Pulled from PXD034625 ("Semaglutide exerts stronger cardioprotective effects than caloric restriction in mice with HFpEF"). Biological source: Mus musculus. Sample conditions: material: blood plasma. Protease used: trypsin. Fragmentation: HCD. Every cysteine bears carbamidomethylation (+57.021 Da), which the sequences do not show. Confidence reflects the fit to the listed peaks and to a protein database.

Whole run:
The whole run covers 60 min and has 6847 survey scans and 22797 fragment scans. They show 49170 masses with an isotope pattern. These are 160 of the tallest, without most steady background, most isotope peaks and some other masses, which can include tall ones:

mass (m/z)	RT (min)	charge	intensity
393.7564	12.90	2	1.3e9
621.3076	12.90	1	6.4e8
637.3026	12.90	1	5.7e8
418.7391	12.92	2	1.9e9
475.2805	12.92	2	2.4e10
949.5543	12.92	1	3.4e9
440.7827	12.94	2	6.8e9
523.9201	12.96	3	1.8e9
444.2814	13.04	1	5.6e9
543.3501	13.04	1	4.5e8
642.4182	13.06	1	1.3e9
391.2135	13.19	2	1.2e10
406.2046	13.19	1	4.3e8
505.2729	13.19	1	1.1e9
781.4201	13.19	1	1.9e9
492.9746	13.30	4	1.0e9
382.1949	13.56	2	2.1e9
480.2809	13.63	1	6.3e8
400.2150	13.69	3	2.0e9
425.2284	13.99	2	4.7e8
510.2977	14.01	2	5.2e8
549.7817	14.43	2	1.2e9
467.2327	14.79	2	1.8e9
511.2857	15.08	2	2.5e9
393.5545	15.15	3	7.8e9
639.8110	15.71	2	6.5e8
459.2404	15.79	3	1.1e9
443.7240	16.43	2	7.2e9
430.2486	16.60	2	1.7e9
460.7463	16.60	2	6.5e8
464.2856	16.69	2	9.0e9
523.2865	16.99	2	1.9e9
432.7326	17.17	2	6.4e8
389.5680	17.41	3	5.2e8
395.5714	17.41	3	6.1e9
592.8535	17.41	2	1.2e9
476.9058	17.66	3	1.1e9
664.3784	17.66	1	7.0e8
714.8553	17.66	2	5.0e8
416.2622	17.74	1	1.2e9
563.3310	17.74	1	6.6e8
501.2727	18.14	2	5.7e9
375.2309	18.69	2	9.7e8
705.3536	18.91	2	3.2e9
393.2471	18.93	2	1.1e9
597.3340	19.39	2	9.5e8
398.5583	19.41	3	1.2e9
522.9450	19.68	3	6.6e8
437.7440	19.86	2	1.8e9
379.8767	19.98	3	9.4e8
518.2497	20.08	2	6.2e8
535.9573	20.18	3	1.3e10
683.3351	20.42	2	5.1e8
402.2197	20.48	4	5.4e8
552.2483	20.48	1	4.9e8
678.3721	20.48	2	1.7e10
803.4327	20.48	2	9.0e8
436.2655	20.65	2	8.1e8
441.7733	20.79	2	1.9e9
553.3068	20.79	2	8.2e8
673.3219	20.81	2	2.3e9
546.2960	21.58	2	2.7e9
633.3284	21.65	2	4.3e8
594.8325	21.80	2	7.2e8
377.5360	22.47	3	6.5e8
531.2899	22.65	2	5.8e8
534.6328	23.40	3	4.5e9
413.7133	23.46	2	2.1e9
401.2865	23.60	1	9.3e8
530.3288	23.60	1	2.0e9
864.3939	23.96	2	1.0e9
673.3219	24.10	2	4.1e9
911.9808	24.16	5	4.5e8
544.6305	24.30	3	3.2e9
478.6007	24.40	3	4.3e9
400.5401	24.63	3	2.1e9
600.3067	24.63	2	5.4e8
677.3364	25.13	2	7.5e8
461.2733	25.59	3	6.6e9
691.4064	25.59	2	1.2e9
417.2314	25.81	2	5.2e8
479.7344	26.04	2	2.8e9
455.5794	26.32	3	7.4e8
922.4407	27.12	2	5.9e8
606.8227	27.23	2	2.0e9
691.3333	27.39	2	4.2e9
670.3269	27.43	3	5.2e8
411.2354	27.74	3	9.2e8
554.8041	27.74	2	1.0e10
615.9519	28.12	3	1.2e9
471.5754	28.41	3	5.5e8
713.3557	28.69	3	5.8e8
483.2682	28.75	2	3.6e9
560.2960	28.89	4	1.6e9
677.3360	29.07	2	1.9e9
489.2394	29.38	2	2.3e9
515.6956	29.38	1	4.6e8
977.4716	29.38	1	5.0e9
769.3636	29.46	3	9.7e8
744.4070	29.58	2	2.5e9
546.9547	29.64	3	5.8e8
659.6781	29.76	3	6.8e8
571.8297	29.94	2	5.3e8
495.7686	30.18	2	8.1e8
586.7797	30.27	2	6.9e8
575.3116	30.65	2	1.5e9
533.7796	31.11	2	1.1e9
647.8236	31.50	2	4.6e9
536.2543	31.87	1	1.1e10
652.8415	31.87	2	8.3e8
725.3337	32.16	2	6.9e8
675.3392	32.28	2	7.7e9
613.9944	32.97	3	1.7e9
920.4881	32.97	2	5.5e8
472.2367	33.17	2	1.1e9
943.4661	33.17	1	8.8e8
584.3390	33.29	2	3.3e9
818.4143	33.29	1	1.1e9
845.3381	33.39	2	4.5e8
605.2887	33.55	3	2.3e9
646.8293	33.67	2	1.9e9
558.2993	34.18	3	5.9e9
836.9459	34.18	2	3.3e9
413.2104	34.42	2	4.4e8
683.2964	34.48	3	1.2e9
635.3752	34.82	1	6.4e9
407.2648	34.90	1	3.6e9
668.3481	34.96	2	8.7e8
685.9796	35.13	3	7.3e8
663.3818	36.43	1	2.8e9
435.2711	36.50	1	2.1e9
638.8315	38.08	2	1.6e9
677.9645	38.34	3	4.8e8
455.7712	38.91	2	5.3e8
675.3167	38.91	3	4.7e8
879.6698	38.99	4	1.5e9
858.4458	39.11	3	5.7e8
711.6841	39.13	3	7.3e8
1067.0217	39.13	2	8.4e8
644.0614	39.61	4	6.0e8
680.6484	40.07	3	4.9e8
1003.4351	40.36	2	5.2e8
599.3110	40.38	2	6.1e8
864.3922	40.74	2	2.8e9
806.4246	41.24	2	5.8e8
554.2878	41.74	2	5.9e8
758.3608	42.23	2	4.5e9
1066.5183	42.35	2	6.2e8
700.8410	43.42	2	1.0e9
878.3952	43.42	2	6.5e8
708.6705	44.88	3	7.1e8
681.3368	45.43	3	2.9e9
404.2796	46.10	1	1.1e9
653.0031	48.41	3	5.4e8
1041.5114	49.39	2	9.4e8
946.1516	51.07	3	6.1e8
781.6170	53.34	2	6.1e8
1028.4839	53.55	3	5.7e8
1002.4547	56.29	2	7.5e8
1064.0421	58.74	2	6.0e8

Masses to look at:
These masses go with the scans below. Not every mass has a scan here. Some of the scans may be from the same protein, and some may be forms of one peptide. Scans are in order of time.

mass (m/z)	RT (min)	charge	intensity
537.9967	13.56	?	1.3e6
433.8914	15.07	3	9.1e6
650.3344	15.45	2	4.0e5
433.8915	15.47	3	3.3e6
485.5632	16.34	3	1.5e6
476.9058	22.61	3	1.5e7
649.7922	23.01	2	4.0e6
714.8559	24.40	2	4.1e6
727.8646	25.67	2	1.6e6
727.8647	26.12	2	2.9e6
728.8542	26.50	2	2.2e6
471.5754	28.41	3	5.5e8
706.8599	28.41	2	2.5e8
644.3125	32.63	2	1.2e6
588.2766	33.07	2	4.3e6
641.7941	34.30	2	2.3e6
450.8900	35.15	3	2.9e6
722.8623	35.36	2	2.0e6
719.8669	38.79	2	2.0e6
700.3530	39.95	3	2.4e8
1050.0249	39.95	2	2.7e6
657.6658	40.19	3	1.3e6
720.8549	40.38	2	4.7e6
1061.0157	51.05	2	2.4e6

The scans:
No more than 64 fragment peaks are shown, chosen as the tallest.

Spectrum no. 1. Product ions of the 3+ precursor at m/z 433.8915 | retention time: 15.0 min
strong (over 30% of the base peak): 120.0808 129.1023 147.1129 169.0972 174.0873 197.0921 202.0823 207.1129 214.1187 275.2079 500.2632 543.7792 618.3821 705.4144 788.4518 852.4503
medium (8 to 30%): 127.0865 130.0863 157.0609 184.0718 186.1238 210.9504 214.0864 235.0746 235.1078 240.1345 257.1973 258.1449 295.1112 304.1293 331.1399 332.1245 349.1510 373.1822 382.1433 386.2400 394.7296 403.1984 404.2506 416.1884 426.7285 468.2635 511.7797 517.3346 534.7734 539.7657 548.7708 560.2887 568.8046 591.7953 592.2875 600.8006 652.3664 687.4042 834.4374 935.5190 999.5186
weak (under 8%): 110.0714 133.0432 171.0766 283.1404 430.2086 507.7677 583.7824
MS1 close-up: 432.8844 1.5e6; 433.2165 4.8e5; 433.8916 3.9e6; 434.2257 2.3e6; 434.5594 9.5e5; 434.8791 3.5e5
Identified fragments: 120.0808 [immonium F]; 129.1023 [y_1-H2O+]; 130.0863 [y_1-NH3+]; 147.1129 [y_1+]; 174.0873 [internal NS-CO]; 184.0718 [internal NS-H2O]; 186.1238 [a_2+]; 197.0921 [b_2-NH3+]; 202.0823 [internal NS]; 207.1129 [internal SF-CO]; 214.1187 [b_2+]; 235.0746 [internal M[+15.9949]S]; 235.1078 [internal SF]; 240.1345 [internal EK-H2O]; 257.1973 [y_2-H2O+]; 258.1449 [internal EK]; 275.2079 [y_2+]; 283.1404 [b_3-H2O+]; 295.1112 [internal FM[+15.9949]]; 331.1399 [internal NSF-H2O]; 349.1510 [internal NSF]; 382.1433 [internal SFM[+15.9949]]; 386.2400 [y_3-H2O+]; 394.7296 [y_7-CH4SO++]; 404.2506 [y_3+]; 426.7285 [y_7++]; 430.2086 [b_4-H2O+]; 468.2635 [y_8-CH4SO++]; 500.2632 [y_8++]; 511.7797 [y_9-CH4SO++]; 517.3346 [y_4+]; 534.7734 [y_9-H2O++]; 543.7792 [y_9++]; 568.8046 [y_10-CH4SO++]; 591.7953 [y_10-H2O++]; 592.2875 [y_10-NH3++]; 600.8006 [y_10++]; 618.3821 [y_5+]; 687.4042 [y_6-H2O+]; 705.4144 [y_6+]; 788.4518 [y_7-CH4SO+]; 834.4374 [y_7-H2O+]; 852.4503 [y_7+]; 935.5190 [y_8-CH4SO+]; 999.5186 [y_8+]
ID: VNSFM[+15.9949]STLEKK
Probability correct: 0.99
Protein: Apolipoprotein A-IV (Apoa4, P06728)

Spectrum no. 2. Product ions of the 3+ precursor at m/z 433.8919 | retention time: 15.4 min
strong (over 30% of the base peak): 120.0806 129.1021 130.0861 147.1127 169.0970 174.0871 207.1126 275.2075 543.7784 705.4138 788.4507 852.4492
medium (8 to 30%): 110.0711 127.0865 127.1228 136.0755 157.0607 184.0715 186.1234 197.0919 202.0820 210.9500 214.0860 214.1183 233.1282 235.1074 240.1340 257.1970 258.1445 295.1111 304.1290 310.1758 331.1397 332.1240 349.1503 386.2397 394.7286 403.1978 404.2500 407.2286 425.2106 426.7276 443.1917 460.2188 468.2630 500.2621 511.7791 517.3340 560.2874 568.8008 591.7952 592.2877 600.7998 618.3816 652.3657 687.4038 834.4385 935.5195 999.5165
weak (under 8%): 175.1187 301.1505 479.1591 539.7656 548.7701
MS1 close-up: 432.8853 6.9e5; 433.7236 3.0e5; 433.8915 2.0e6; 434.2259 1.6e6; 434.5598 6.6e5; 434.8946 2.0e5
Same precursor as scan 1 and at about the same time. The peaks in common include that scan's y_5+, y_6+, y_7+, y_7++, y_8+, y_8++, y_9++ and y_10++.
Identified fragments: 120.0806 [immonium F]; 129.1021 [y_1-H2O+]; 130.0861 [y_1-NH3+]; 147.1127 [y_1+]; 174.0871 [internal NS-CO]; 184.0715 [internal NS-H2O]; 186.1234 [a_2+]; 197.0919 [b_2-NH3+]; 202.0820 [internal NS]; 207.1126 [internal SF-CO]; 214.1183 [b_2+]; 235.1074 [internal SF]; 240.1340 [internal EK-H2O]; 257.1970 [y_2-H2O+]; 258.1445 [internal EK]; 275.2075 [y_2+]; 295.1111 [internal FM[+15.9949]]; 301.1505 [b_3+]; 331.1397 [internal NSF-H2O]; 349.1503 [internal NSF]; 386.2397 [y_3-H2O+]; 394.7286 [y_7-CH4SO++]; 404.2500 [y_3+]; 426.7276 [y_7++]; 468.2630 [y_8-CH4SO++]; 500.2621 [y_8++]; 511.7791 [y_9-CH4SO++]; 517.3340 [y_4+]; 543.7784 [y_9++]; 568.8008 [y_10-CH4SO++]; 591.7952 [y_10-H2O++]; 592.2877 [y_10-NH3++]; 600.7998 [y_10++]; 618.3816 [y_5+]; 687.4038 [y_6-H2O+]; 705.4138 [y_6+]; 788.4507 [y_7-CH4SO+]; 834.4385 [y_7-H2O+]; 852.4492 [y_7+]; 935.5195 [y_8-CH4SO+]; 999.5165 [y_8+]
ID: VNSFM[+15.9949]STLEKK
Probability correct: 0.99
Protein: Apolipoprotein A-IV (Apoa4, P06728)

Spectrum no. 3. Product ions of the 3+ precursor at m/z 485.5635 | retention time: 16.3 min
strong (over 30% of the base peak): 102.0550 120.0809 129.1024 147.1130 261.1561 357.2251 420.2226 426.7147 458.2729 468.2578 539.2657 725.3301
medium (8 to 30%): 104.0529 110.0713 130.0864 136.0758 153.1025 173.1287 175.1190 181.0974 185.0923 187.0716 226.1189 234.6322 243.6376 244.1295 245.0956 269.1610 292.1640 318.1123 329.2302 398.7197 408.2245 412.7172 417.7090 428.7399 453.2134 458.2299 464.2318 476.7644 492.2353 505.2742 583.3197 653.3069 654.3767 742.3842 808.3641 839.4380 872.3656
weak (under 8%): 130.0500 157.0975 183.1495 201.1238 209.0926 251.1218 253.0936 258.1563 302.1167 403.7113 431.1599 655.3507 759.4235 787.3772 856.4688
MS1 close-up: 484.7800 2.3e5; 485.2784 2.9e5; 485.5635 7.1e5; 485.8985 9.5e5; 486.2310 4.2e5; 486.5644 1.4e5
Identified fragments: 102.0550 [immonium E]; 104.0529 [immonium M]; 120.0809 [immonium F]; 129.1024 [y_1-H2O+]; 130.0864 [y_1-NH3+]; 147.1130 [y_1+]; 234.6322 [b_4-H2O++]; 243.6376 [b_4++]; 244.1295 [y_2-NH3+]; 258.1563 [b_2+]; 261.1561 [y_2+]; 292.1640 [b_5++]; 302.1167 [internal PM[+15.9949]G]; 318.1123 [internal GEM]; 329.2302 [a_3+]; 357.2251 [b_3+]; 408.2245 [y_3+]; 431.1599 [internal EPM[+15.9949]G]; 464.2318 [precursor-CH4SO+++]; 468.2578 [b_4-H2O+]; 539.2657 [y_4+]; 583.3197 [b_5+]; 725.3301 [y_6+]; 787.3772 [b_7+]; 808.3641 [y_7-CH4SO+]; 872.3656 [y_7+]
ID: RTVEPM[+15.9949]GEMFNK
Probability correct: 0.99
Protein: Apolipoprotein A-IV (Apoa4, P06728)

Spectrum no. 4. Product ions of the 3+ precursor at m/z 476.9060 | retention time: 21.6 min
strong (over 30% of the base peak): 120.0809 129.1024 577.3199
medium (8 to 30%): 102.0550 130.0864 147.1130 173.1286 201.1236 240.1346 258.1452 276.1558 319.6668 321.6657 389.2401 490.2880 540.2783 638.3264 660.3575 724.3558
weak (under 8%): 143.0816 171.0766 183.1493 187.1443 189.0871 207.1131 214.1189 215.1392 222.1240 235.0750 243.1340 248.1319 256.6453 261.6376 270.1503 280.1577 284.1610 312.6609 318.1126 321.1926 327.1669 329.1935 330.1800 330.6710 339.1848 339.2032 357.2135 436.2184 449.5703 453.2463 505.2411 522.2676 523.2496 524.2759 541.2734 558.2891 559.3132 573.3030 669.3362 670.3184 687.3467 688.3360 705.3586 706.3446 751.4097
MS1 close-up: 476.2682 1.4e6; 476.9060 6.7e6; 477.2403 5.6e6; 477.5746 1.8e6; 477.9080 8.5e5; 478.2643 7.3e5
Identified fragments: 102.0550 [a_1+]; 120.0809 [immonium F]; 129.1024 [y_1-H2O+]; 130.0864 [y_1-NH3+]; 147.1130 [y_1+]; 171.0766 [internal ST-H2O]; 187.1443 [internal TL-CO]; 189.0871 [internal ST]; 214.1189 [internal VN]; 215.1392 [internal TL]; 235.0750 [internal M[+15.9949]S]; 240.1346 [b_2-H2O+]; 243.1340 [internal LE]; 258.1452 [b_2+]; 276.1558 [y_2+]; 280.1577 [y_5-H2O++]; 339.2032 [b_3-H2O+]; 357.2135 [b_3+]; 389.2401 [y_3+]; 436.2184 [y_7++]; 453.2463 [b_4-H2O+]; 490.2880 [y_4+]; 540.2783 [b_5-H2O+]; 558.2891 [b_5+]; 559.3132 [y_5-H2O+]; 577.3199 [y_5+]; 660.3575 [y_6-CH4SO+]; 687.3467 [b_6-H2O+]; 688.3360 [b_6-NH3+]; 705.3586 [b_6+]; 706.3446 [y_6-H2O+]; 724.3558 [y_6+]
ID: EKVNSFM[+15.9949]STLEK
Probability correct: 0.99
Protein: Apolipoprotein A-IV (Apoa4, P06728)

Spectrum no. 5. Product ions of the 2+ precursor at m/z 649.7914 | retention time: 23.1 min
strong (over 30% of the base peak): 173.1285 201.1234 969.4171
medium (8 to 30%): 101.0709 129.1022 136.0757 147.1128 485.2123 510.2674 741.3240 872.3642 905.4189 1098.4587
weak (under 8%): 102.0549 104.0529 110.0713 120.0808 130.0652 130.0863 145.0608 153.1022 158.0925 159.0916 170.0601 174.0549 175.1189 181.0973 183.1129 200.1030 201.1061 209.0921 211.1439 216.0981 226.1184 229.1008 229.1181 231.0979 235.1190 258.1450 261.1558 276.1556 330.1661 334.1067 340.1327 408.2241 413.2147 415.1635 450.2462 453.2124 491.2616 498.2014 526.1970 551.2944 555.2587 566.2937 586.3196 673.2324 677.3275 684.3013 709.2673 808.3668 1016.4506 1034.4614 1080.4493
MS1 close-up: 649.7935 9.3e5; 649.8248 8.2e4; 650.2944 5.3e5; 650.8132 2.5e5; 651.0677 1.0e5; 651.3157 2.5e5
Relative to scan 3, this peptide measures about 156.10 Da lighter. Recurring here: that scan's y_1+, y_2+, y_3+ and y_7+. Shifted by that mass: scan 3's b_3+ to 201.1234 (b_2+ here).
Identified fragments: 102.0549 [immonium E]; 104.0529 [immonium M]; 120.0808 [immonium F]; 129.1022 [y_1-H2O+]; 130.0863 [y_1-NH3+]; 147.1128 [y_1+]; 173.1285 [a_2+]; 183.1129 [b_2-H2O+]; 201.1061 [internal PM-CO]; 201.1234 [b_2+]; 229.1008 [internal PM]; 229.1181 [internal VE]; 261.1558 [y_2+]; 330.1661 [b_3+]; 334.1067 [internal GEM[+15.9949]]; 408.2241 [y_3+]; 415.1635 [internal EPMG]; 453.2124 [y_8-CH4SO++]; 485.2123 [y_8++]; 491.2616 [y_4-CH4SO+]; 555.2587 [y_4+]; 677.3275 [y_6-CH4SO+]; 684.3013 [y_5+]; 709.2673 [internal PMGEM[+15.9949]F]; 741.3240 [y_6+]; 808.3668 [y_7-CH4SO+]; 872.3642 [y_7+]; 905.4189 [y_8-CH4SO+]; 969.4171 [y_8+]; 1034.4614 [y_9-CH4SO+]; 1080.4493 [y_9-H2O+]; 1098.4587 [y_9+]
ID: TVEPMGEM[+15.9949]FNK
Probability correct: 0.99
Protein: Apolipoprotein A-IV (Apoa4, P06728)

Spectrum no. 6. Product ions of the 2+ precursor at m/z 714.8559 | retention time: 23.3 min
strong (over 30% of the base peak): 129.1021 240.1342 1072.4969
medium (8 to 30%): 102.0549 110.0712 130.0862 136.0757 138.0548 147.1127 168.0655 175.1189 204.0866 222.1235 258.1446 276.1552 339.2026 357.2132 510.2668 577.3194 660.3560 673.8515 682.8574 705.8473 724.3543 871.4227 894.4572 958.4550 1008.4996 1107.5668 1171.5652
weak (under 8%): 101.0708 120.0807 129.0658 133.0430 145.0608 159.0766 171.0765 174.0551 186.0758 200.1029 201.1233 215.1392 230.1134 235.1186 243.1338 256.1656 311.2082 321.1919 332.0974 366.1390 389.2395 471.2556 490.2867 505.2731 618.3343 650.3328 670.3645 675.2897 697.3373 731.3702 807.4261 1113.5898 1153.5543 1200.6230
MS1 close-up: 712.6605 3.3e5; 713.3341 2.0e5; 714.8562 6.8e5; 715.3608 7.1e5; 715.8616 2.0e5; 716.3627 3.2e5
The same neutral mass as scan 4, at another charge, but 2 min later. Shared peaks include that scan's b_2+, b_3+, y_1+, y_2+, y_3+, y_4+, y_5+ and y_6+.
Identified fragments: 102.0549 [a_1+]; 120.0807 [immonium F]; 129.1021 [y_1-H2O+]; 130.0862 [y_1-NH3+]; 147.1127 [y_1+]; 215.1392 [internal TL]; 240.1342 [b_2-H2O+]; 243.1338 [internal LE]; 258.1446 [b_2+]; 276.1552 [y_2+]; 339.2026 [b_3-H2O+]; 357.2132 [b_3+]; 389.2395 [y_3+]; 471.2556 [b_4+]; 490.2867 [y_4+]; 577.3194 [y_5+]; 618.3343 [y_11-CH4SO++]; 650.3328 [y_11++]; 660.3560 [y_6-CH4SO+]; 682.8574 [precursor-CH4SO++]; 705.8473 [precursor-H2O++]; 724.3543 [y_6+]; 807.4261 [y_7-CH4SO+]; 871.4227 [y_7+]; 894.4572 [y_8-CH4SO+]; 958.4550 [y_8+]; 1008.4996 [y_9-CH4SO+]; 1072.4969 [y_9+]; 1107.5668 [y_10-CH4SO+]; 1153.5543 [b_10+]; 1171.5652 [y_10+]
ID: EKVNSFM[+15.9949]STLEK
Probability correct: 0.99
Protein: Apolipoprotein A-IV (Apoa4, P06728)

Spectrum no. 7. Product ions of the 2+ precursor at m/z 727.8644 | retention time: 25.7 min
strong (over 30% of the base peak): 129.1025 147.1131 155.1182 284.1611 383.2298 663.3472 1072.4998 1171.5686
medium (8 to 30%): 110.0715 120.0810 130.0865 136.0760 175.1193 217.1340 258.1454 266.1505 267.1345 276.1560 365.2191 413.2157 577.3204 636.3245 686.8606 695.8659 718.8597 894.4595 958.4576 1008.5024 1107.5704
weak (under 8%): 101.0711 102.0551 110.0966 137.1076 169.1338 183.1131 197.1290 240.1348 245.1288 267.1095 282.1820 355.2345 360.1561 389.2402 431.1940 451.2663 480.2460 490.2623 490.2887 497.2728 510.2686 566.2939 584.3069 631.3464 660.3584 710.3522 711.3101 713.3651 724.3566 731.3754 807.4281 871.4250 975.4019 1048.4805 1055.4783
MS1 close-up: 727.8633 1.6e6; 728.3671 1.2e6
Compared with scan 6, the neutral mass is about 26.02 Da heavier. The peaks in common include scan 6's y_3+, y_4+, y_5+, y_6+, y_7+, y_8+, y_9+ and y_10+. Moved by the same mass: scan 6's b_2+ to 284.1611, b_3+ to 383.2298, b_4+ to 497.2728.
Identified fragments: 102.0551 [immonium E]; 120.0810 [immonium F]; 129.1025 [y_1-H2O+]; 130.0865 [y_1-NH3+]; 147.1131 [y_1+]; 258.1454 [y_2-H2O+]; 266.1505 [b_2-H2O+]; 267.1345 [b_2-NH3+]; 276.1560 [y_2+]; 284.1611 [b_2+]; 355.2345 [a_3+]; 365.2191 [b_3-H2O+]; 383.2298 [b_3+]; 389.2402 [y_3+]; 431.1940 [b_7-NH3++]; 480.2460 [b_4-NH3+]; 490.2887 [y_4+]; 497.2728 [b_4+]; 566.2939 [b_5-H2O+]; 577.3204 [y_5+]; 584.3069 [b_5+]; 660.3584 [y_6-CH4SO+]; 695.8659 [precursor-CH4SO++]; 713.3651 [b_6-H2O+]; 718.8597 [precursor-H2O++]; 724.3566 [y_6+]; 731.3754 [b_6+]; 807.4281 [y_7-CH4SO+]; 871.4250 [y_7+]; 894.4595 [y_8-CH4SO+]; 958.4576 [y_8+]; 1008.5024 [y_9-CH4SO+]; 1048.4805 [b_9-H2O+]; 1055.4783 [y_9-NH3+]; 1072.4998 [y_9+]; 1107.5704 [y_10-CH4SO+]; 1171.5686 [y_10+]
ID: [+26.0157]-EKVNSFM[+15.9949]STLEK
Probability correct: 0.90
Protein: Apolipoprotein A-IV (Apoa4, P06728)

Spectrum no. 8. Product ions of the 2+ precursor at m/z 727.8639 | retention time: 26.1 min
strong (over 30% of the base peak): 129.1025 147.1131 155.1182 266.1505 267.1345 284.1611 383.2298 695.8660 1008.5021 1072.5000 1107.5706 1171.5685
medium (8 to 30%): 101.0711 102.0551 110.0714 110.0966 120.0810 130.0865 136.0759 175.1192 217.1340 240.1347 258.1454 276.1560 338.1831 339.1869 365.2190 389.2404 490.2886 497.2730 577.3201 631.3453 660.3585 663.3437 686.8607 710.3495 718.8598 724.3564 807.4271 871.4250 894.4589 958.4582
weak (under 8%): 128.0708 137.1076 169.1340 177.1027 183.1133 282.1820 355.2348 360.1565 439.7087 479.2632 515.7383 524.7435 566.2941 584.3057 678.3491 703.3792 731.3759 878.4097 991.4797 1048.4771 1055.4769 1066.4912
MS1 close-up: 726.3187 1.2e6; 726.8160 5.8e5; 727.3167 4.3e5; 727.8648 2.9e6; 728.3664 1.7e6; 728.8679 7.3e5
Same precursor as scan 7 and at about the same time. Recurring here: scan 7's y_3+, y_4+, y_5+, y_6+, y_7+, y_8+, y_9+ and y_10+.
Identified fragments: 102.0551 [immonium E]; 120.0810 [immonium F]; 128.0708 [a_1+]; 129.1025 [y_1-H2O+]; 130.0865 [y_1-NH3+]; 147.1131 [y_1+]; 258.1454 [y_2-H2O+]; 266.1505 [b_2-H2O+]; 267.1345 [b_2-NH3+]; 276.1560 [y_2+]; 284.1611 [b_2+]; 355.2348 [a_3+]; 365.2190 [b_3-H2O+]; 383.2298 [b_3+]; 389.2404 [y_3+]; 439.7087 [b_7++]; 479.2632 [b_4-H2O+]; 490.2886 [y_4+]; 497.2730 [b_4+]; 524.7435 [b_9-H2O++]; 566.2941 [b_5-H2O+]; 577.3201 [y_5+]; 584.3057 [b_5+]; 660.3585 [y_6-CH4SO+]; 695.8660 [precursor-CH4SO++]; 703.3792 [a_6+]; 718.8598 [precursor-H2O++]; 724.3564 [y_6+]; 731.3759 [b_6+]; 807.4271 [y_7-CH4SO+]; 871.4250 [y_7+]; 878.4097 [b_7+]; 894.4589 [y_8-CH4SO+]; 958.4582 [y_8+]; 1008.5021 [y_9-CH4SO+]; 1048.4771 [b_9-H2O+]; 1055.4769 [y_9-NH3+]; 1066.4912 [b_9+]; 1072.5000 [y_9+]; 1107.5706 [y_10-CH4SO+]; 1171.5685 [y_10+]
ID: [+26.0157]-EKVNSFM[+15.9949]STLEK
Probability correct: 0.90
Protein: Apolipoprotein A-IV (Apoa4, P06728)

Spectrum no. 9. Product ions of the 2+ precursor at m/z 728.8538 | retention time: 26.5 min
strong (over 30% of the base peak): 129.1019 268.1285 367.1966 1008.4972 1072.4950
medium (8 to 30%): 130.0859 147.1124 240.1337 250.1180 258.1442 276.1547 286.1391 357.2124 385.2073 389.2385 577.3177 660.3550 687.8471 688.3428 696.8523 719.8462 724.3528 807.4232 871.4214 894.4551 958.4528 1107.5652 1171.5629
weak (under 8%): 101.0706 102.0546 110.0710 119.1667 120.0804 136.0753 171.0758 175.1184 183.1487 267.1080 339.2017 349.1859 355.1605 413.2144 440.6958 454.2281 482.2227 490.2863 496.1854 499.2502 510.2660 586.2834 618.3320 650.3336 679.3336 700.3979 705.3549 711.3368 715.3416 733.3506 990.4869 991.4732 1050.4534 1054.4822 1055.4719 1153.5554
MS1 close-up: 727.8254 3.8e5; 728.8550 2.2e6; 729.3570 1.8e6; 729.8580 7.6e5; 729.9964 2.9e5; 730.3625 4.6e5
Compared with scan 6, this peptide measures about 28.00 Da heavier. The peaks in common include that scan's y_4+, y_5+, y_6+, y_7+, y_8+, y_9+, y_10+ and y_11++. Shifted by that mass: scan 6's b_2+ to 286.1391, b_3+ to 385.2073, b_4+ to 499.2502.
Identified fragments: 102.0546 [immonium E]; 120.0804 [immonium F]; 129.1019 [y_1-H2O+]; 130.0859 [y_1-NH3+]; 147.1124 [y_1+]; 258.1442 [a_2+]; 268.1285 [b_2-H2O+]; 276.1547 [y_2+]; 286.1391 [b_2+]; 357.2124 [a_3+]; 367.1966 [b_3-H2O+]; 385.2073 [b_3+]; 389.2385 [y_3+]; 440.6958 [b_7++]; 482.2227 [b_4-NH3+]; 490.2863 [y_4+]; 496.1854 [internal NSFM[+15.9949]]; 499.2502 [b_4+]; 577.3177 [y_5+]; 586.2834 [b_5+]; 618.3320 [y_11-CH4SO++]; 650.3336 [y_11++]; 660.3550 [y_6-CH4SO+]; 696.8523 [precursor-CH4SO++]; 705.3549 [a_6+]; 715.3416 [b_6-H2O+]; 719.8462 [precursor-H2O++]; 724.3528 [y_6+]; 733.3506 [b_6+]; 807.4232 [y_7-CH4SO+]; 871.4214 [y_7+]; 894.4551 [y_8-CH4SO+]; 958.4528 [y_8+]; 1008.4972 [y_9-CH4SO+]; 1050.4534 [b_9-H2O+]; 1054.4822 [y_9-H2O+]; 1055.4719 [y_9-NH3+]; 1072.4950 [y_9+]; 1107.5652 [y_10-CH4SO+]; 1153.5554 [y_10-H2O+]; 1171.5629 [y_10+]
ID: [+27.9949]-EKVNSFM[+15.9949]STLEK
Probability correct: 0.90
Protein: Apolipoprotein A-IV (Apoa4, P06728)

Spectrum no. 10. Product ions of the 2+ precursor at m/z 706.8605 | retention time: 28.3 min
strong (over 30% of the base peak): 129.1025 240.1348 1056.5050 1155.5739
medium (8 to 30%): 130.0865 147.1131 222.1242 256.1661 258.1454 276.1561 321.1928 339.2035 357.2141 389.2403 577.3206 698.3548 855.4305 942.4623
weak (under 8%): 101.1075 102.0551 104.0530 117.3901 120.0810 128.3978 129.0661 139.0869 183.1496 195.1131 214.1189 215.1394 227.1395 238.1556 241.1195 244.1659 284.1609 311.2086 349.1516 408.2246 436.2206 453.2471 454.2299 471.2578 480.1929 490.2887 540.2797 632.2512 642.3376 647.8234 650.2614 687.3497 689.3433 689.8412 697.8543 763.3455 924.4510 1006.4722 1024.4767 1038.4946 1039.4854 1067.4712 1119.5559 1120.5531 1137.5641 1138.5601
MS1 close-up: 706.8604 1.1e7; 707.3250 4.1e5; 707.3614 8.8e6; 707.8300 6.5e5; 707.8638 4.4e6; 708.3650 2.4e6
Against scan 4, this peptide measures about 15.99 Da lighter. The peaks in common include scan 4's b_2+, b_3+, y_1+, y_2+, y_3+, y_4+ and y_5+.
Identified fragments: 101.1075 [immonium K]; 102.0551 [a_1+]; 104.0530 [immonium M]; 120.0810 [immonium F]; 129.1025 [y_1-H2O+]; 130.0865 [y_1-NH3+]; 147.1131 [y_1+]; 214.1189 [internal VN]; 215.1394 [internal TL]; 240.1348 [b_2-H2O+]; 241.1195 [b_2-NH3+]; 258.1454 [b_2+]; 276.1561 [y_2+]; 339.2035 [b_3-H2O+]; 349.1516 [internal NSF]; 357.2141 [b_3+]; 389.2403 [y_3+]; 453.2471 [b_4-H2O+]; 454.2299 [b_4-NH3+]; 471.2578 [b_4+]; 480.1929 [internal NSFM]; 490.2887 [y_4+]; 540.2797 [b_5-H2O+]; 577.3206 [y_5+]; 642.3376 [y_11++]; 687.3497 [b_6-H2O+]; 697.8543 [precursor-H2O++]; 698.3548 [precursor-H2O++ isotope]; 855.4305 [y_7+]; 924.4510 [y_8-H2O+]; 942.4623 [y_8+]; 1006.4722 [b_9-H2O+]; 1024.4767 [b_9+]; 1038.4946 [y_9-H2O+]; 1039.4854 [y_9-NH3+]; 1056.5050 [y_9+]; 1119.5559 [b_10-H2O+]; 1120.5531 [b_10-H2O+ isotope]; 1137.5641 [b_10+]; 1138.5601 [b_10+ isotope]; 1155.5739 [y_10+]
ID: EKVNSFMSTLEK
Probability correct: 0.99
Protein: Apolipoprotein A-IV (Apoa4, P06728)

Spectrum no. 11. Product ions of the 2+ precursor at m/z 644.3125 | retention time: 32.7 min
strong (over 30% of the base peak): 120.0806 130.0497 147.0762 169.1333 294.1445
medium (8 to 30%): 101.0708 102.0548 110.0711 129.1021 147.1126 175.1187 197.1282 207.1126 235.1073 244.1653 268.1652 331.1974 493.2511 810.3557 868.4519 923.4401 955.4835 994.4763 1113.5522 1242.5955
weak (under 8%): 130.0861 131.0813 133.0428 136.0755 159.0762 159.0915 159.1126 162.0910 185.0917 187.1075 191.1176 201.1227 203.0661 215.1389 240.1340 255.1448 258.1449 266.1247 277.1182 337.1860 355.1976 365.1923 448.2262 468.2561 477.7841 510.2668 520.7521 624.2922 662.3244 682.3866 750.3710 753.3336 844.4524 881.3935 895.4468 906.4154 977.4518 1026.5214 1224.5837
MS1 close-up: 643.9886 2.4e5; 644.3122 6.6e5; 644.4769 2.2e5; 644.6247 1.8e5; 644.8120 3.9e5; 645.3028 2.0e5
Identified fragments: 101.0708 [immonium Q]; 102.0548 [immonium E]; 110.0711 [immonium H]; 120.0806 [immonium F]; 130.0497 [y_1-NH3+]; 147.0762 [y_1+]; 266.1247 [internal HQ]; 277.1182 [y_2-NH3+]; 294.1445 [y_2+]; 365.1923 [b_3+]; 493.2511 [b_4+]; 624.2922 [b_5+]; 753.3336 [b_6+]; 810.3557 [b_7+]; 895.4468 [a_8+]; 906.4154 [b_8-NH3+]; 923.4401 [b_8+]; 977.4518 [b_9-NH3+]; 994.4763 [b_9+]
ID: LNHQMEGLAFQ
Probability correct: 0.99
Protein: Apolipoprotein A-IV (Apoa4, P06728)

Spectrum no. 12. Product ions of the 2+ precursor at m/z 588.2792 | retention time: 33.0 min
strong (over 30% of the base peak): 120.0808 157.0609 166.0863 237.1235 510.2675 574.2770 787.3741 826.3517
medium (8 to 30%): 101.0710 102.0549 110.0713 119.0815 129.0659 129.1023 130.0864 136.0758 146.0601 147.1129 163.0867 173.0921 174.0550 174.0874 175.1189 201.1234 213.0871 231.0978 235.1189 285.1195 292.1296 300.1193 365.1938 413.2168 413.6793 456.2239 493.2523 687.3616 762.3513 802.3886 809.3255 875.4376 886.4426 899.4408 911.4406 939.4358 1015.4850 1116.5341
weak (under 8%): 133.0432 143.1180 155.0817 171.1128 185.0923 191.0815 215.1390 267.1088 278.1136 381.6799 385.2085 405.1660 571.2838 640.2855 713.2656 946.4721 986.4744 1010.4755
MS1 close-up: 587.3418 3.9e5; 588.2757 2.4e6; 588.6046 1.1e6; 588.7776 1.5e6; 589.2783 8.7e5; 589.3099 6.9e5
Identified fragments: 101.0710 [immonium Q]; 102.0549 [immonium E]; 110.0713 [immonium H]; 120.0808 [immonium F]; 166.0863 [y_1+]; 237.1235 [y_2+]; 365.1938 [b_3+]; 405.1660 [b_7-NH3++]; 413.6793 [b_7++]; 493.2523 [b_4+]; 640.2855 [b_5+]; 762.3513 [b_7-CH4SO+]; 809.3255 [b_7-NH3+]; 826.3517 [b_7+]; 875.4376 [b_8-CH4SO+]; 911.4406 [a_8+]; 939.4358 [b_8+]; 946.4721 [b_9-CH4SO+]; 1010.4755 [b_9+]
ID: LNHQM[+15.9949]EGLAF
Probability correct: 0.99
Protein: Apolipoprotein A-IV (Apoa4, P06728)

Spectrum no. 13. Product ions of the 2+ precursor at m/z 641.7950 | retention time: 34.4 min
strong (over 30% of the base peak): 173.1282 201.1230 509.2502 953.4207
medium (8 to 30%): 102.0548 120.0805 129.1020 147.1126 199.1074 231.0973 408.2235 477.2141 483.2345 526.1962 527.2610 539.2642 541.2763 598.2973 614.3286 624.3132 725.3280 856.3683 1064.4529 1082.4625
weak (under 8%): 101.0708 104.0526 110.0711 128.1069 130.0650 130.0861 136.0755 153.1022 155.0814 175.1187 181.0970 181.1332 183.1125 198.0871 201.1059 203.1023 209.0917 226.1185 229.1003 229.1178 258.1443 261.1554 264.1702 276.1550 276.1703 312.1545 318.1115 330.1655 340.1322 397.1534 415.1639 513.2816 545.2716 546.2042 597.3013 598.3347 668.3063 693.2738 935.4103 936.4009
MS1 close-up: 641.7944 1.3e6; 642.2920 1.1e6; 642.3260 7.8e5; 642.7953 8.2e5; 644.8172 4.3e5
Compared with scan 5, this peptide measures about 15.99 Da lighter. Shared peaks include scan 5's b_2+, b_3+, y_1+, y_2+ and y_3+. Shifted by that mass: that scan's y_4+ to 539.2642, y_5+ to 668.3063, y_6+ to 725.3280, y_7+ to 856.3683, y_8+ to 953.4207.
Identified fragments: 102.0548 [immonium E]; 104.0526 [immonium M]; 120.0805 [immonium F]; 129.1020 [y_1-H2O+]; 130.0861 [y_1-NH3+]; 147.1126 [y_1+]; 173.1282 [a_2+]; 183.1125 [b_2-H2O+]; 201.1059 [internal PM-CO]; 201.1230 [b_2+]; 229.1003 [internal PM]; 229.1178 [internal VE]; 261.1554 [y_2+]; 312.1545 [b_3-H2O+]; 318.1115 [internal MGE]; 330.1655 [b_3+]; 408.2235 [y_3+]; 415.1639 [internal EPMG]; 477.2141 [y_8++]; 539.2642 [y_4+]; 546.2042 [internal PMGEM]; 668.3063 [y_5+]; 693.2738 [internal PMGEMF]; 725.3280 [y_6+]; 856.3683 [y_7+]; 935.4103 [y_8-H2O+]; 936.4009 [y_8-NH3+]; 953.4207 [y_8+]; 1064.4529 [y_9-H2O+]; 1082.4625 [y_9+]
ID: TVEPMGEMFNK
Probability correct: 0.99
Protein: Apolipoprotein A-IV (Apoa4, P06728)

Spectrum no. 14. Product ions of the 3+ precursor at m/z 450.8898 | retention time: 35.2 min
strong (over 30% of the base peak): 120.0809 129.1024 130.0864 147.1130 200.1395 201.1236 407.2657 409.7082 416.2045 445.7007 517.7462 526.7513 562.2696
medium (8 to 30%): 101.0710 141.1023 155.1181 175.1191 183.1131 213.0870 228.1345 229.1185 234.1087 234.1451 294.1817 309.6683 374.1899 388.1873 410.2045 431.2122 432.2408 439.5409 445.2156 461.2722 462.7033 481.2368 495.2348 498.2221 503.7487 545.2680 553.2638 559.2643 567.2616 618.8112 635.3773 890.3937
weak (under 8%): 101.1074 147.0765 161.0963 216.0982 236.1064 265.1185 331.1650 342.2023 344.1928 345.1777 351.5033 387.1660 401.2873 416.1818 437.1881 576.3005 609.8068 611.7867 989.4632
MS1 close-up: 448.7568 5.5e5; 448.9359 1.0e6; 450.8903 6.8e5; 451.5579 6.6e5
Identified fragments: 101.0710 [immonium Q]; 101.1074 [immonium K]; 129.1024 [y_1-H2O+]; 130.0864 [y_1-NH3+]; 147.1130 [y_1+]; 200.1395 [a_2+]; 228.1345 [b_2+]; 234.1451 [y_2+]; 344.1928 [y_3-H2O+]; 345.1777 [y_3-NH3+]; 351.5033 [y_9+++]; 445.2156 [precursor-NH3+++]; 461.2722 [y_4+]; 517.7462 [y_9-H2O++]; 526.7513 [y_9++]; 553.2638 [y_10-H2O++]; 562.2696 [y_10++]; 576.3005 [y_5+]; 609.8068 [y_11-H2O++]; 618.8112 [y_11++]; 890.3937 [b_8+]; 989.4632 [b_9+]
ID: NLAPLVEDVQSK with a calcium ion in place of two protons (+37.947 Da); the site is not settled
Probability correct: 0.90
Protein: Apolipoprotein A-IV (Apoa4, P06728)

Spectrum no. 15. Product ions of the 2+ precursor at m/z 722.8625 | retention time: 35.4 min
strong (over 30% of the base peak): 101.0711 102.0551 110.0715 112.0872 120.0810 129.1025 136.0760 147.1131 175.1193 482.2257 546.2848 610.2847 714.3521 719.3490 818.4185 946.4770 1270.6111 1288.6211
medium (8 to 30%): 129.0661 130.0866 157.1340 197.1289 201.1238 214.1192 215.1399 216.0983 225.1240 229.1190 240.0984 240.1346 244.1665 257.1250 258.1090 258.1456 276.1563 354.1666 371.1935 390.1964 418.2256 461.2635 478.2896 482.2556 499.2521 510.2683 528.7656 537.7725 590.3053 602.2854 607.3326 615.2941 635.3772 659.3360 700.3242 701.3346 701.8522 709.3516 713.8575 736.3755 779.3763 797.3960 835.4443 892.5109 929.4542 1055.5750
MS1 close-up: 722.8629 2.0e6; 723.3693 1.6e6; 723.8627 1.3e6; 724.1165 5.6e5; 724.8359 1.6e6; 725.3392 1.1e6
Identified fragments: 101.0711 [immonium Q]; 102.0551 [immonium E]; 112.0872 [immonium R-NH3]; 120.0810 [immonium F]; 175.1193 [y_1+]; 197.1289 [a_2+]; 201.1238 [internal VE-CO]; 225.1240 [b_2+]; 229.1190 [internal VE]; 240.0984 [internal EQ-H2O]; 257.1250 [internal QQ]; 258.1090 [internal EQ]; 354.1666 [b_3+]; 371.1935 [internal LEQ]; 418.2256 [y_6++]; 461.2635 [y_3-NH3+]; 478.2896 [y_3+]; 482.2257 [b_4+]; 482.2556 [y_7++]; 499.2521 [internal LEQQ]; 537.7725 [y_8-NH3++]; 546.2848 [y_8++]; 590.3053 [y_4-NH3+]; 607.3326 [y_4+]; 610.2847 [b_5+]; 709.3516 [b_6+]; 713.8575 [precursor-H2O++]; 714.3521 [precursor-NH3++]; 719.3490 [y_5-NH3+]; 736.3755 [y_5+]; 818.4185 [y_6-NH3+]; 835.4443 [y_6+]; 946.4770 [y_7-NH3+]; 1270.6111 [b_10+]
ID: [-17.0265]-QLEQQVEEFRR
Probability correct: 0.99
Protein: Apolipoprotein A-IV (Apoa4, P06728)

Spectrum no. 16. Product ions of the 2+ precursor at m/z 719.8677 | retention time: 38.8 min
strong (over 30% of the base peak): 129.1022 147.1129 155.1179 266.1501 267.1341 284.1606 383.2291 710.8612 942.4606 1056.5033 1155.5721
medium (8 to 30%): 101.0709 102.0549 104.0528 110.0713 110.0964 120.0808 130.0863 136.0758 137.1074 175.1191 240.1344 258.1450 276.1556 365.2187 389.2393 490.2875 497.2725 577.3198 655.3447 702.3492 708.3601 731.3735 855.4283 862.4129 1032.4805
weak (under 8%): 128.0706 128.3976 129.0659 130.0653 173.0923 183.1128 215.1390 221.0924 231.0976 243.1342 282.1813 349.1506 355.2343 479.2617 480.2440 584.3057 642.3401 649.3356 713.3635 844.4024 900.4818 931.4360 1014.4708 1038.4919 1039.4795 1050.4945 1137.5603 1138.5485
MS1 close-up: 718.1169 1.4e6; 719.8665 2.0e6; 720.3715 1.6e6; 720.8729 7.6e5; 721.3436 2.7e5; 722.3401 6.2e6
Relative to scan 8, the neutral mass is about 15.99 Da lighter. Recurring here: scan 8's b_4+, b_5+, b_6+, y_1+, y_2+, y_3+, y_4+ and y_5+. Moved by the same mass: that scan's b_7+ to 862.4129, b_9+ to 1050.4945, y_6+ to 708.3601, y_7+ to 855.4283, y_8+ to 942.4606.
Identified fragments: 102.0549 [immonium E]; 104.0528 [immonium M]; 120.0808 [immonium F]; 128.0706 [a_1+]; 129.1022 [y_1-H2O+]; 130.0863 [y_1-NH3+]; 147.1129 [y_1+]; 215.1390 [internal TL]; 243.1342 [internal LE]; 258.1450 [y_2-H2O+]; 266.1501 [b_2-H2O+]; 267.1341 [b_2-NH3+]; 276.1556 [y_2+]; 284.1606 [b_2+]; 349.1506 [internal NSF]; 355.2343 [a_3+]; 365.2187 [b_3-H2O+]; 383.2291 [b_3+]; 389.2393 [y_3+]; 479.2617 [b_4-H2O+]; 480.2440 [b_4-NH3+]; 490.2875 [y_4+]; 497.2725 [b_4+]; 577.3198 [y_5+]; 584.3057 [b_5+]; 642.3401 [y_11++]; 708.3601 [y_6+]; 710.8612 [precursor-H2O++]; 713.3635 [b_6-H2O+]; 731.3735 [b_6+]; 844.4024 [b_7-H2O+]; 855.4283 [y_7+]; 862.4129 [b_7+]; 931.4360 [b_8-H2O+]; 942.4606 [y_8+]; 1032.4805 [b_9-H2O+]; 1038.4919 [y_9-H2O+]; 1039.4795 [y_9-NH3+]; 1050.4945 [b_9+]; 1056.5033 [y_9+]; 1137.5603 [y_10-H2O+]; 1138.5485 [y_10-NH3+]; 1155.5721 [y_10+]
ID: [+26.0157]-EKVNSFMSTLEK
Probability correct: 0.90
Protein: Apolipoprotein A-IV (Apoa4, P06728)

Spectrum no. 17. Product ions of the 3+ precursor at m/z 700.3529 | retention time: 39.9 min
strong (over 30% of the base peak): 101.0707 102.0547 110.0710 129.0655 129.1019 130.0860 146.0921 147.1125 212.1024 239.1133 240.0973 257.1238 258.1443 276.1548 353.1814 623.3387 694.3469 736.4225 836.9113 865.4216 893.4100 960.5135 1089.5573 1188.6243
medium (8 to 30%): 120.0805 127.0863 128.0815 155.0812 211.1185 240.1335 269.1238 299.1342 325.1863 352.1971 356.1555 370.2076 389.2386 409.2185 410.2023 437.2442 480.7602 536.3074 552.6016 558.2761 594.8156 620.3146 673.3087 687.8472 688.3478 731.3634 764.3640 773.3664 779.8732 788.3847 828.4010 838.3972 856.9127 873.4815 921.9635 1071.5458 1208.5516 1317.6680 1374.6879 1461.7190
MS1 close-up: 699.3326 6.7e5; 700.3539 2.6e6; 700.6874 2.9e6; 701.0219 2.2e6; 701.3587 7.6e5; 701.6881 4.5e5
Identified fragments: 101.0707 [a_1+]; 102.0547 [immonium E]; 110.0710 [immonium H]; 120.0805 [immonium F]; 127.0863 [internal GP-CO]; 129.1019 [y_1-H2O+]; 130.0860 [y_1-NH3+]; 147.1125 [y_1+]; 155.0812 [internal GP]; 212.1024 [internal PN]; 239.1133 [b_2-H2O+]; 240.0973 [b_2-NH3+]; 257.1238 [b_2+]; 258.1443 [y_2-H2O+]; 269.1238 [internal GPN]; 276.1548 [y_2+]; 299.1342 [internal PNS]; 352.1971 [b_3-H2O+]; 353.1814 [b_3-NH3+]; 356.1555 [internal GPNS]; 370.2076 [b_3+]; 389.2386 [y_3+]; 409.2185 [b_4-H2O+]; 410.2023 [b_4-NH3+]; 437.2442 [y_7++]; 480.7602 [y_8++]; 536.3074 [y_4+]; 594.8156 [y_10++]; 620.3146 [b_6-H2O+]; 623.3387 [y_5+]; 673.3087 [b_13-H2O++]; 687.8472 [y_12++]; 688.3478 [y_12++ isotope]; 694.3469 [precursor-H2O+++]; 731.3634 [y_13++]; 736.4225 [y_6+]; 764.3640 [b_8-H2O+]; 773.3664 [b_15-H2O++]; 779.8732 [y_14-NH3++]; 788.3847 [y_14++]; 828.4010 [y_15-NH3++]; 836.9113 [y_15++]; 856.9127 [y_16-NH3++]; 865.4216 [y_16++]; 873.4815 [y_7+]; 893.4100 [b_9-H2O+]; 921.9635 [y_17++]; 960.5135 [y_8+]; 1071.5458 [y_9-H2O+]; 1089.5573 [y_9+]; 1188.6243 [y_10+]; 1208.5516 [b_12-H2O+]; 1317.6680 [y_11+]; 1374.6879 [y_12+]; 1461.7190 [y_13+]
ID: QQLGPNSGEVESHLSFLEK
Probability correct: 0.99
Protein: Apolipoprotein A-IV (Apoa4, P06728)

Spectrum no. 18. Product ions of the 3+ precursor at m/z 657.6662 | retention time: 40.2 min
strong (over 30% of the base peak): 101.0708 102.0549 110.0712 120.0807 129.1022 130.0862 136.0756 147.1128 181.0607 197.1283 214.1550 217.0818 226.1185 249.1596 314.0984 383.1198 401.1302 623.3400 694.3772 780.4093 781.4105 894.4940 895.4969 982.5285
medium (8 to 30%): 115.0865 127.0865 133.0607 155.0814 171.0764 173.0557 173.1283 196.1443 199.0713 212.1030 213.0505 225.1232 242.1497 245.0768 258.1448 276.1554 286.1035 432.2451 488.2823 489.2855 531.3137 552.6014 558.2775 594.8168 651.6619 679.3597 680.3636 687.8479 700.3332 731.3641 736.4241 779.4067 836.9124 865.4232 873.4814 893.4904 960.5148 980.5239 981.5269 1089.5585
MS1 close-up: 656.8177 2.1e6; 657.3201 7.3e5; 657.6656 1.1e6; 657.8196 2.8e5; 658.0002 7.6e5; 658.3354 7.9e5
Against scan 17, this peptide measures about 128.06 Da lighter. Shared peaks include that scan's y_7+, y_8+, y_9+, y_10++, y_12++, y_13++, y_15++ and y_16++. Moved by the same mass: that scan's b_3+ to 242.1497 (b_2+ here).
Identified fragments: 101.0708 [a_1+]; 102.0549 [immonium E]; 110.0712 [immonium H]; 120.0807 [immonium F]; 129.1022 [y_1-H2O+]; 130.0862 [y_1-NH3+]; 147.1128 [y_1+]; 214.1550 [a_2+]; 225.1232 [b_2-NH3+]; 242.1497 [b_2+]; 258.1448 [y_2-H2O+]; 276.1554 [y_2+]; 558.2775 [y_15+++]; 594.8168 [y_10++]; 623.3400 [y_5+]; 651.6619 [precursor-H2O+++]; 687.8479 [y_12++]; 731.3641 [y_13++]; 736.4241 [y_6+]; 836.9124 [y_15++]; 865.4232 [y_16++]; 873.4814 [y_7+]; 960.5148 [y_8+]; 1089.5585 [y_9+]
ID: QLGPNSGEVESHLSFLEK
Probability correct: 0.99
Protein: Apolipoprotein A-IV (Apoa4, P06728)

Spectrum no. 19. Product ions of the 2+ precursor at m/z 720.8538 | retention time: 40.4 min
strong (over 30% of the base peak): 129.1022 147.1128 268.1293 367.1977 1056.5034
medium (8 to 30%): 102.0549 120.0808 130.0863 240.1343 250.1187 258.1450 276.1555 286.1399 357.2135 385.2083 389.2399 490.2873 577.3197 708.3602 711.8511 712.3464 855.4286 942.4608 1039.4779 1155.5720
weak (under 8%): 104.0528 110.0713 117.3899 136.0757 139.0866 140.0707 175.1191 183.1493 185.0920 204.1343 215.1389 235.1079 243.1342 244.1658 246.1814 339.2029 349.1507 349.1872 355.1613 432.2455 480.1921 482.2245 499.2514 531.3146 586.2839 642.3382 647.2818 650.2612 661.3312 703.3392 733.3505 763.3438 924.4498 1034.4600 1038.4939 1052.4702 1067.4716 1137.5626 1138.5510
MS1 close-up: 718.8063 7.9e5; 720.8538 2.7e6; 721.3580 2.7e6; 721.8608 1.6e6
Compared with scan 9, this peptide measures about 16.00 Da lighter. The peaks in common include that scan's b_4+, b_5+, b_6+, y_1+, y_2+, y_3+, y_4+ and y_5+. Shifted by that mass: that scan's y_6+ to 708.3602, y_7+ to 855.4286, y_8+ to 942.4608, y_9+ to 1056.5034, y_10+ to 1155.5720.
Identified fragments: 102.0549 [immonium E]; 104.0528 [immonium M]; 120.0808 [immonium F]; 129.1022 [y_1-H2O+]; 130.0863 [y_1-NH3+]; 147.1128 [y_1+]; 215.1389 [internal TL]; 235.1079 [internal SF]; 243.1342 [internal LE]; 258.1450 [a_2+]; 268.1293 [b_2-H2O+]; 276.1555 [y_2+]; 286.1399 [b_2+]; 349.1507 [internal NSF]; 357.2135 [a_3+]; 367.1977 [b_3-H2O+]; 385.2083 [b_3+]; 389.2399 [y_3+]; 480.1921 [internal NSFM]; 482.2245 [b_4-NH3+]; 490.2873 [y_4+]; 499.2514 [b_4+]; 577.3197 [y_5+]; 586.2839 [b_5+]; 642.3382 [y_11++]; 708.3602 [y_6+]; 711.8511 [precursor-H2O++]; 712.3464 [precursor-NH3++]; 733.3505 [b_6+]; 855.4286 [y_7+]; 924.4498 [y_8-H2O+]; 942.4608 [y_8+]; 1034.4600 [b_9-H2O+]; 1038.4939 [y_9-H2O+]; 1039.4779 [y_9-NH3+]; 1052.4702 [b_9+]; 1056.5034 [y_9+]; 1137.5626 [y_10-H2O+]; 1138.5510 [y_10-NH3+]; 1155.5720 [y_10+]
ID: [+27.9949]-EKVNSFMSTLEK
Probability correct: 0.90
Protein: Apolipoprotein A-IV (Apoa4, P06728)

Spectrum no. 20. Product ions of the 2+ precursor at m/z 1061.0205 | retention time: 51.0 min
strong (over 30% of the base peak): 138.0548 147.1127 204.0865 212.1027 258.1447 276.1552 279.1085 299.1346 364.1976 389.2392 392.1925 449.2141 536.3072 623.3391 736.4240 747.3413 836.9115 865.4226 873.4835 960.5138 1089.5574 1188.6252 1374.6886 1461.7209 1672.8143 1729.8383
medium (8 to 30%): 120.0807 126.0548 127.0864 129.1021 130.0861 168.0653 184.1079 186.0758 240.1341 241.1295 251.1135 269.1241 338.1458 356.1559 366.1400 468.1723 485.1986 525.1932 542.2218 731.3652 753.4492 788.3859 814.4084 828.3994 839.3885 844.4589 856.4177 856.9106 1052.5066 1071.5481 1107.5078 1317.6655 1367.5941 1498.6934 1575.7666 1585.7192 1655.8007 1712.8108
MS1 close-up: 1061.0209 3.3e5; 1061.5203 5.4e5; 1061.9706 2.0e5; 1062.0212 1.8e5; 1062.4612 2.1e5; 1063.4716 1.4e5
Identified fragments: none made
ID: not identified

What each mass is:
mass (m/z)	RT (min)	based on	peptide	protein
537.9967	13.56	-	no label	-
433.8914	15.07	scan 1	VNSFM[+15.9949]STLEKK	Apoa4
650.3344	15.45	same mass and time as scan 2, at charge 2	VNSFM[+15.9949]STLEKK	Apoa4
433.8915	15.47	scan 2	VNSFM[+15.9949]STLEKK	Apoa4
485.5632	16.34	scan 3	RTVEPM[+15.9949]GEMFNK	Apoa4
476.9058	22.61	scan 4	EKVNSFM[+15.9949]STLEK	Apoa4
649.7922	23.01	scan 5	TVEPMGEM[+15.9949]FNK	Apoa4
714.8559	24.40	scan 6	EKVNSFM[+15.9949]STLEK	Apoa4
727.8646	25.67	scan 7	[+26.0157]-EKVNSFM[+15.9949]STLEK	Apoa4
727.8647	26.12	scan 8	[+26.0157]-EKVNSFM[+15.9949]STLEK	Apoa4
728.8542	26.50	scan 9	[+27.9949]-EKVNSFM[+15.9949]STLEK	Apoa4
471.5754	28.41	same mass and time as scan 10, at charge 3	EKVNSFMSTLEK	Apoa4
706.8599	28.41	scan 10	EKVNSFMSTLEK	Apoa4
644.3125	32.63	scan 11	LNHQMEGLAFQ	Apoa4
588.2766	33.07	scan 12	LNHQM[+15.9949]EGLAF	Apoa4
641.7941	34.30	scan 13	TVEPMGEMFNK	Apoa4
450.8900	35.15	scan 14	NLAPLVEDVQSK and a calcium ion in place of two protons (+37.947 Da), position not fixed by the fragments	Apoa4
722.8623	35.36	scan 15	[-17.0265]-QLEQQVEEFRR	Apoa4
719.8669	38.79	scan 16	[+26.0157]-EKVNSFMSTLEK	Apoa4
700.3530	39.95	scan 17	QQLGPNSGEVESHLSFLEK	Apoa4
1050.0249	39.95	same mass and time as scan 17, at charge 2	QQLGPNSGEVESHLSFLEK	Apoa4
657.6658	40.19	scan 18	QLGPNSGEVESHLSFLEK	Apoa4
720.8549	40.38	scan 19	[+27.9949]-EKVNSFMSTLEK	Apoa4
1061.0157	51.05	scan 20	no label	-

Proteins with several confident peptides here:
- Scans 1, 2, 3, 4, 5, 6, 7, 8, 9, 10, 11, 12, 13, 14, 15, 16, 17, 18 and 19: 10 peptides of Apolipoprotein A-IV (Apoa4, P06728). These scans cover residues 234-244, 266-277, 295-316, 327-345 and 349-361 of its 395 residues.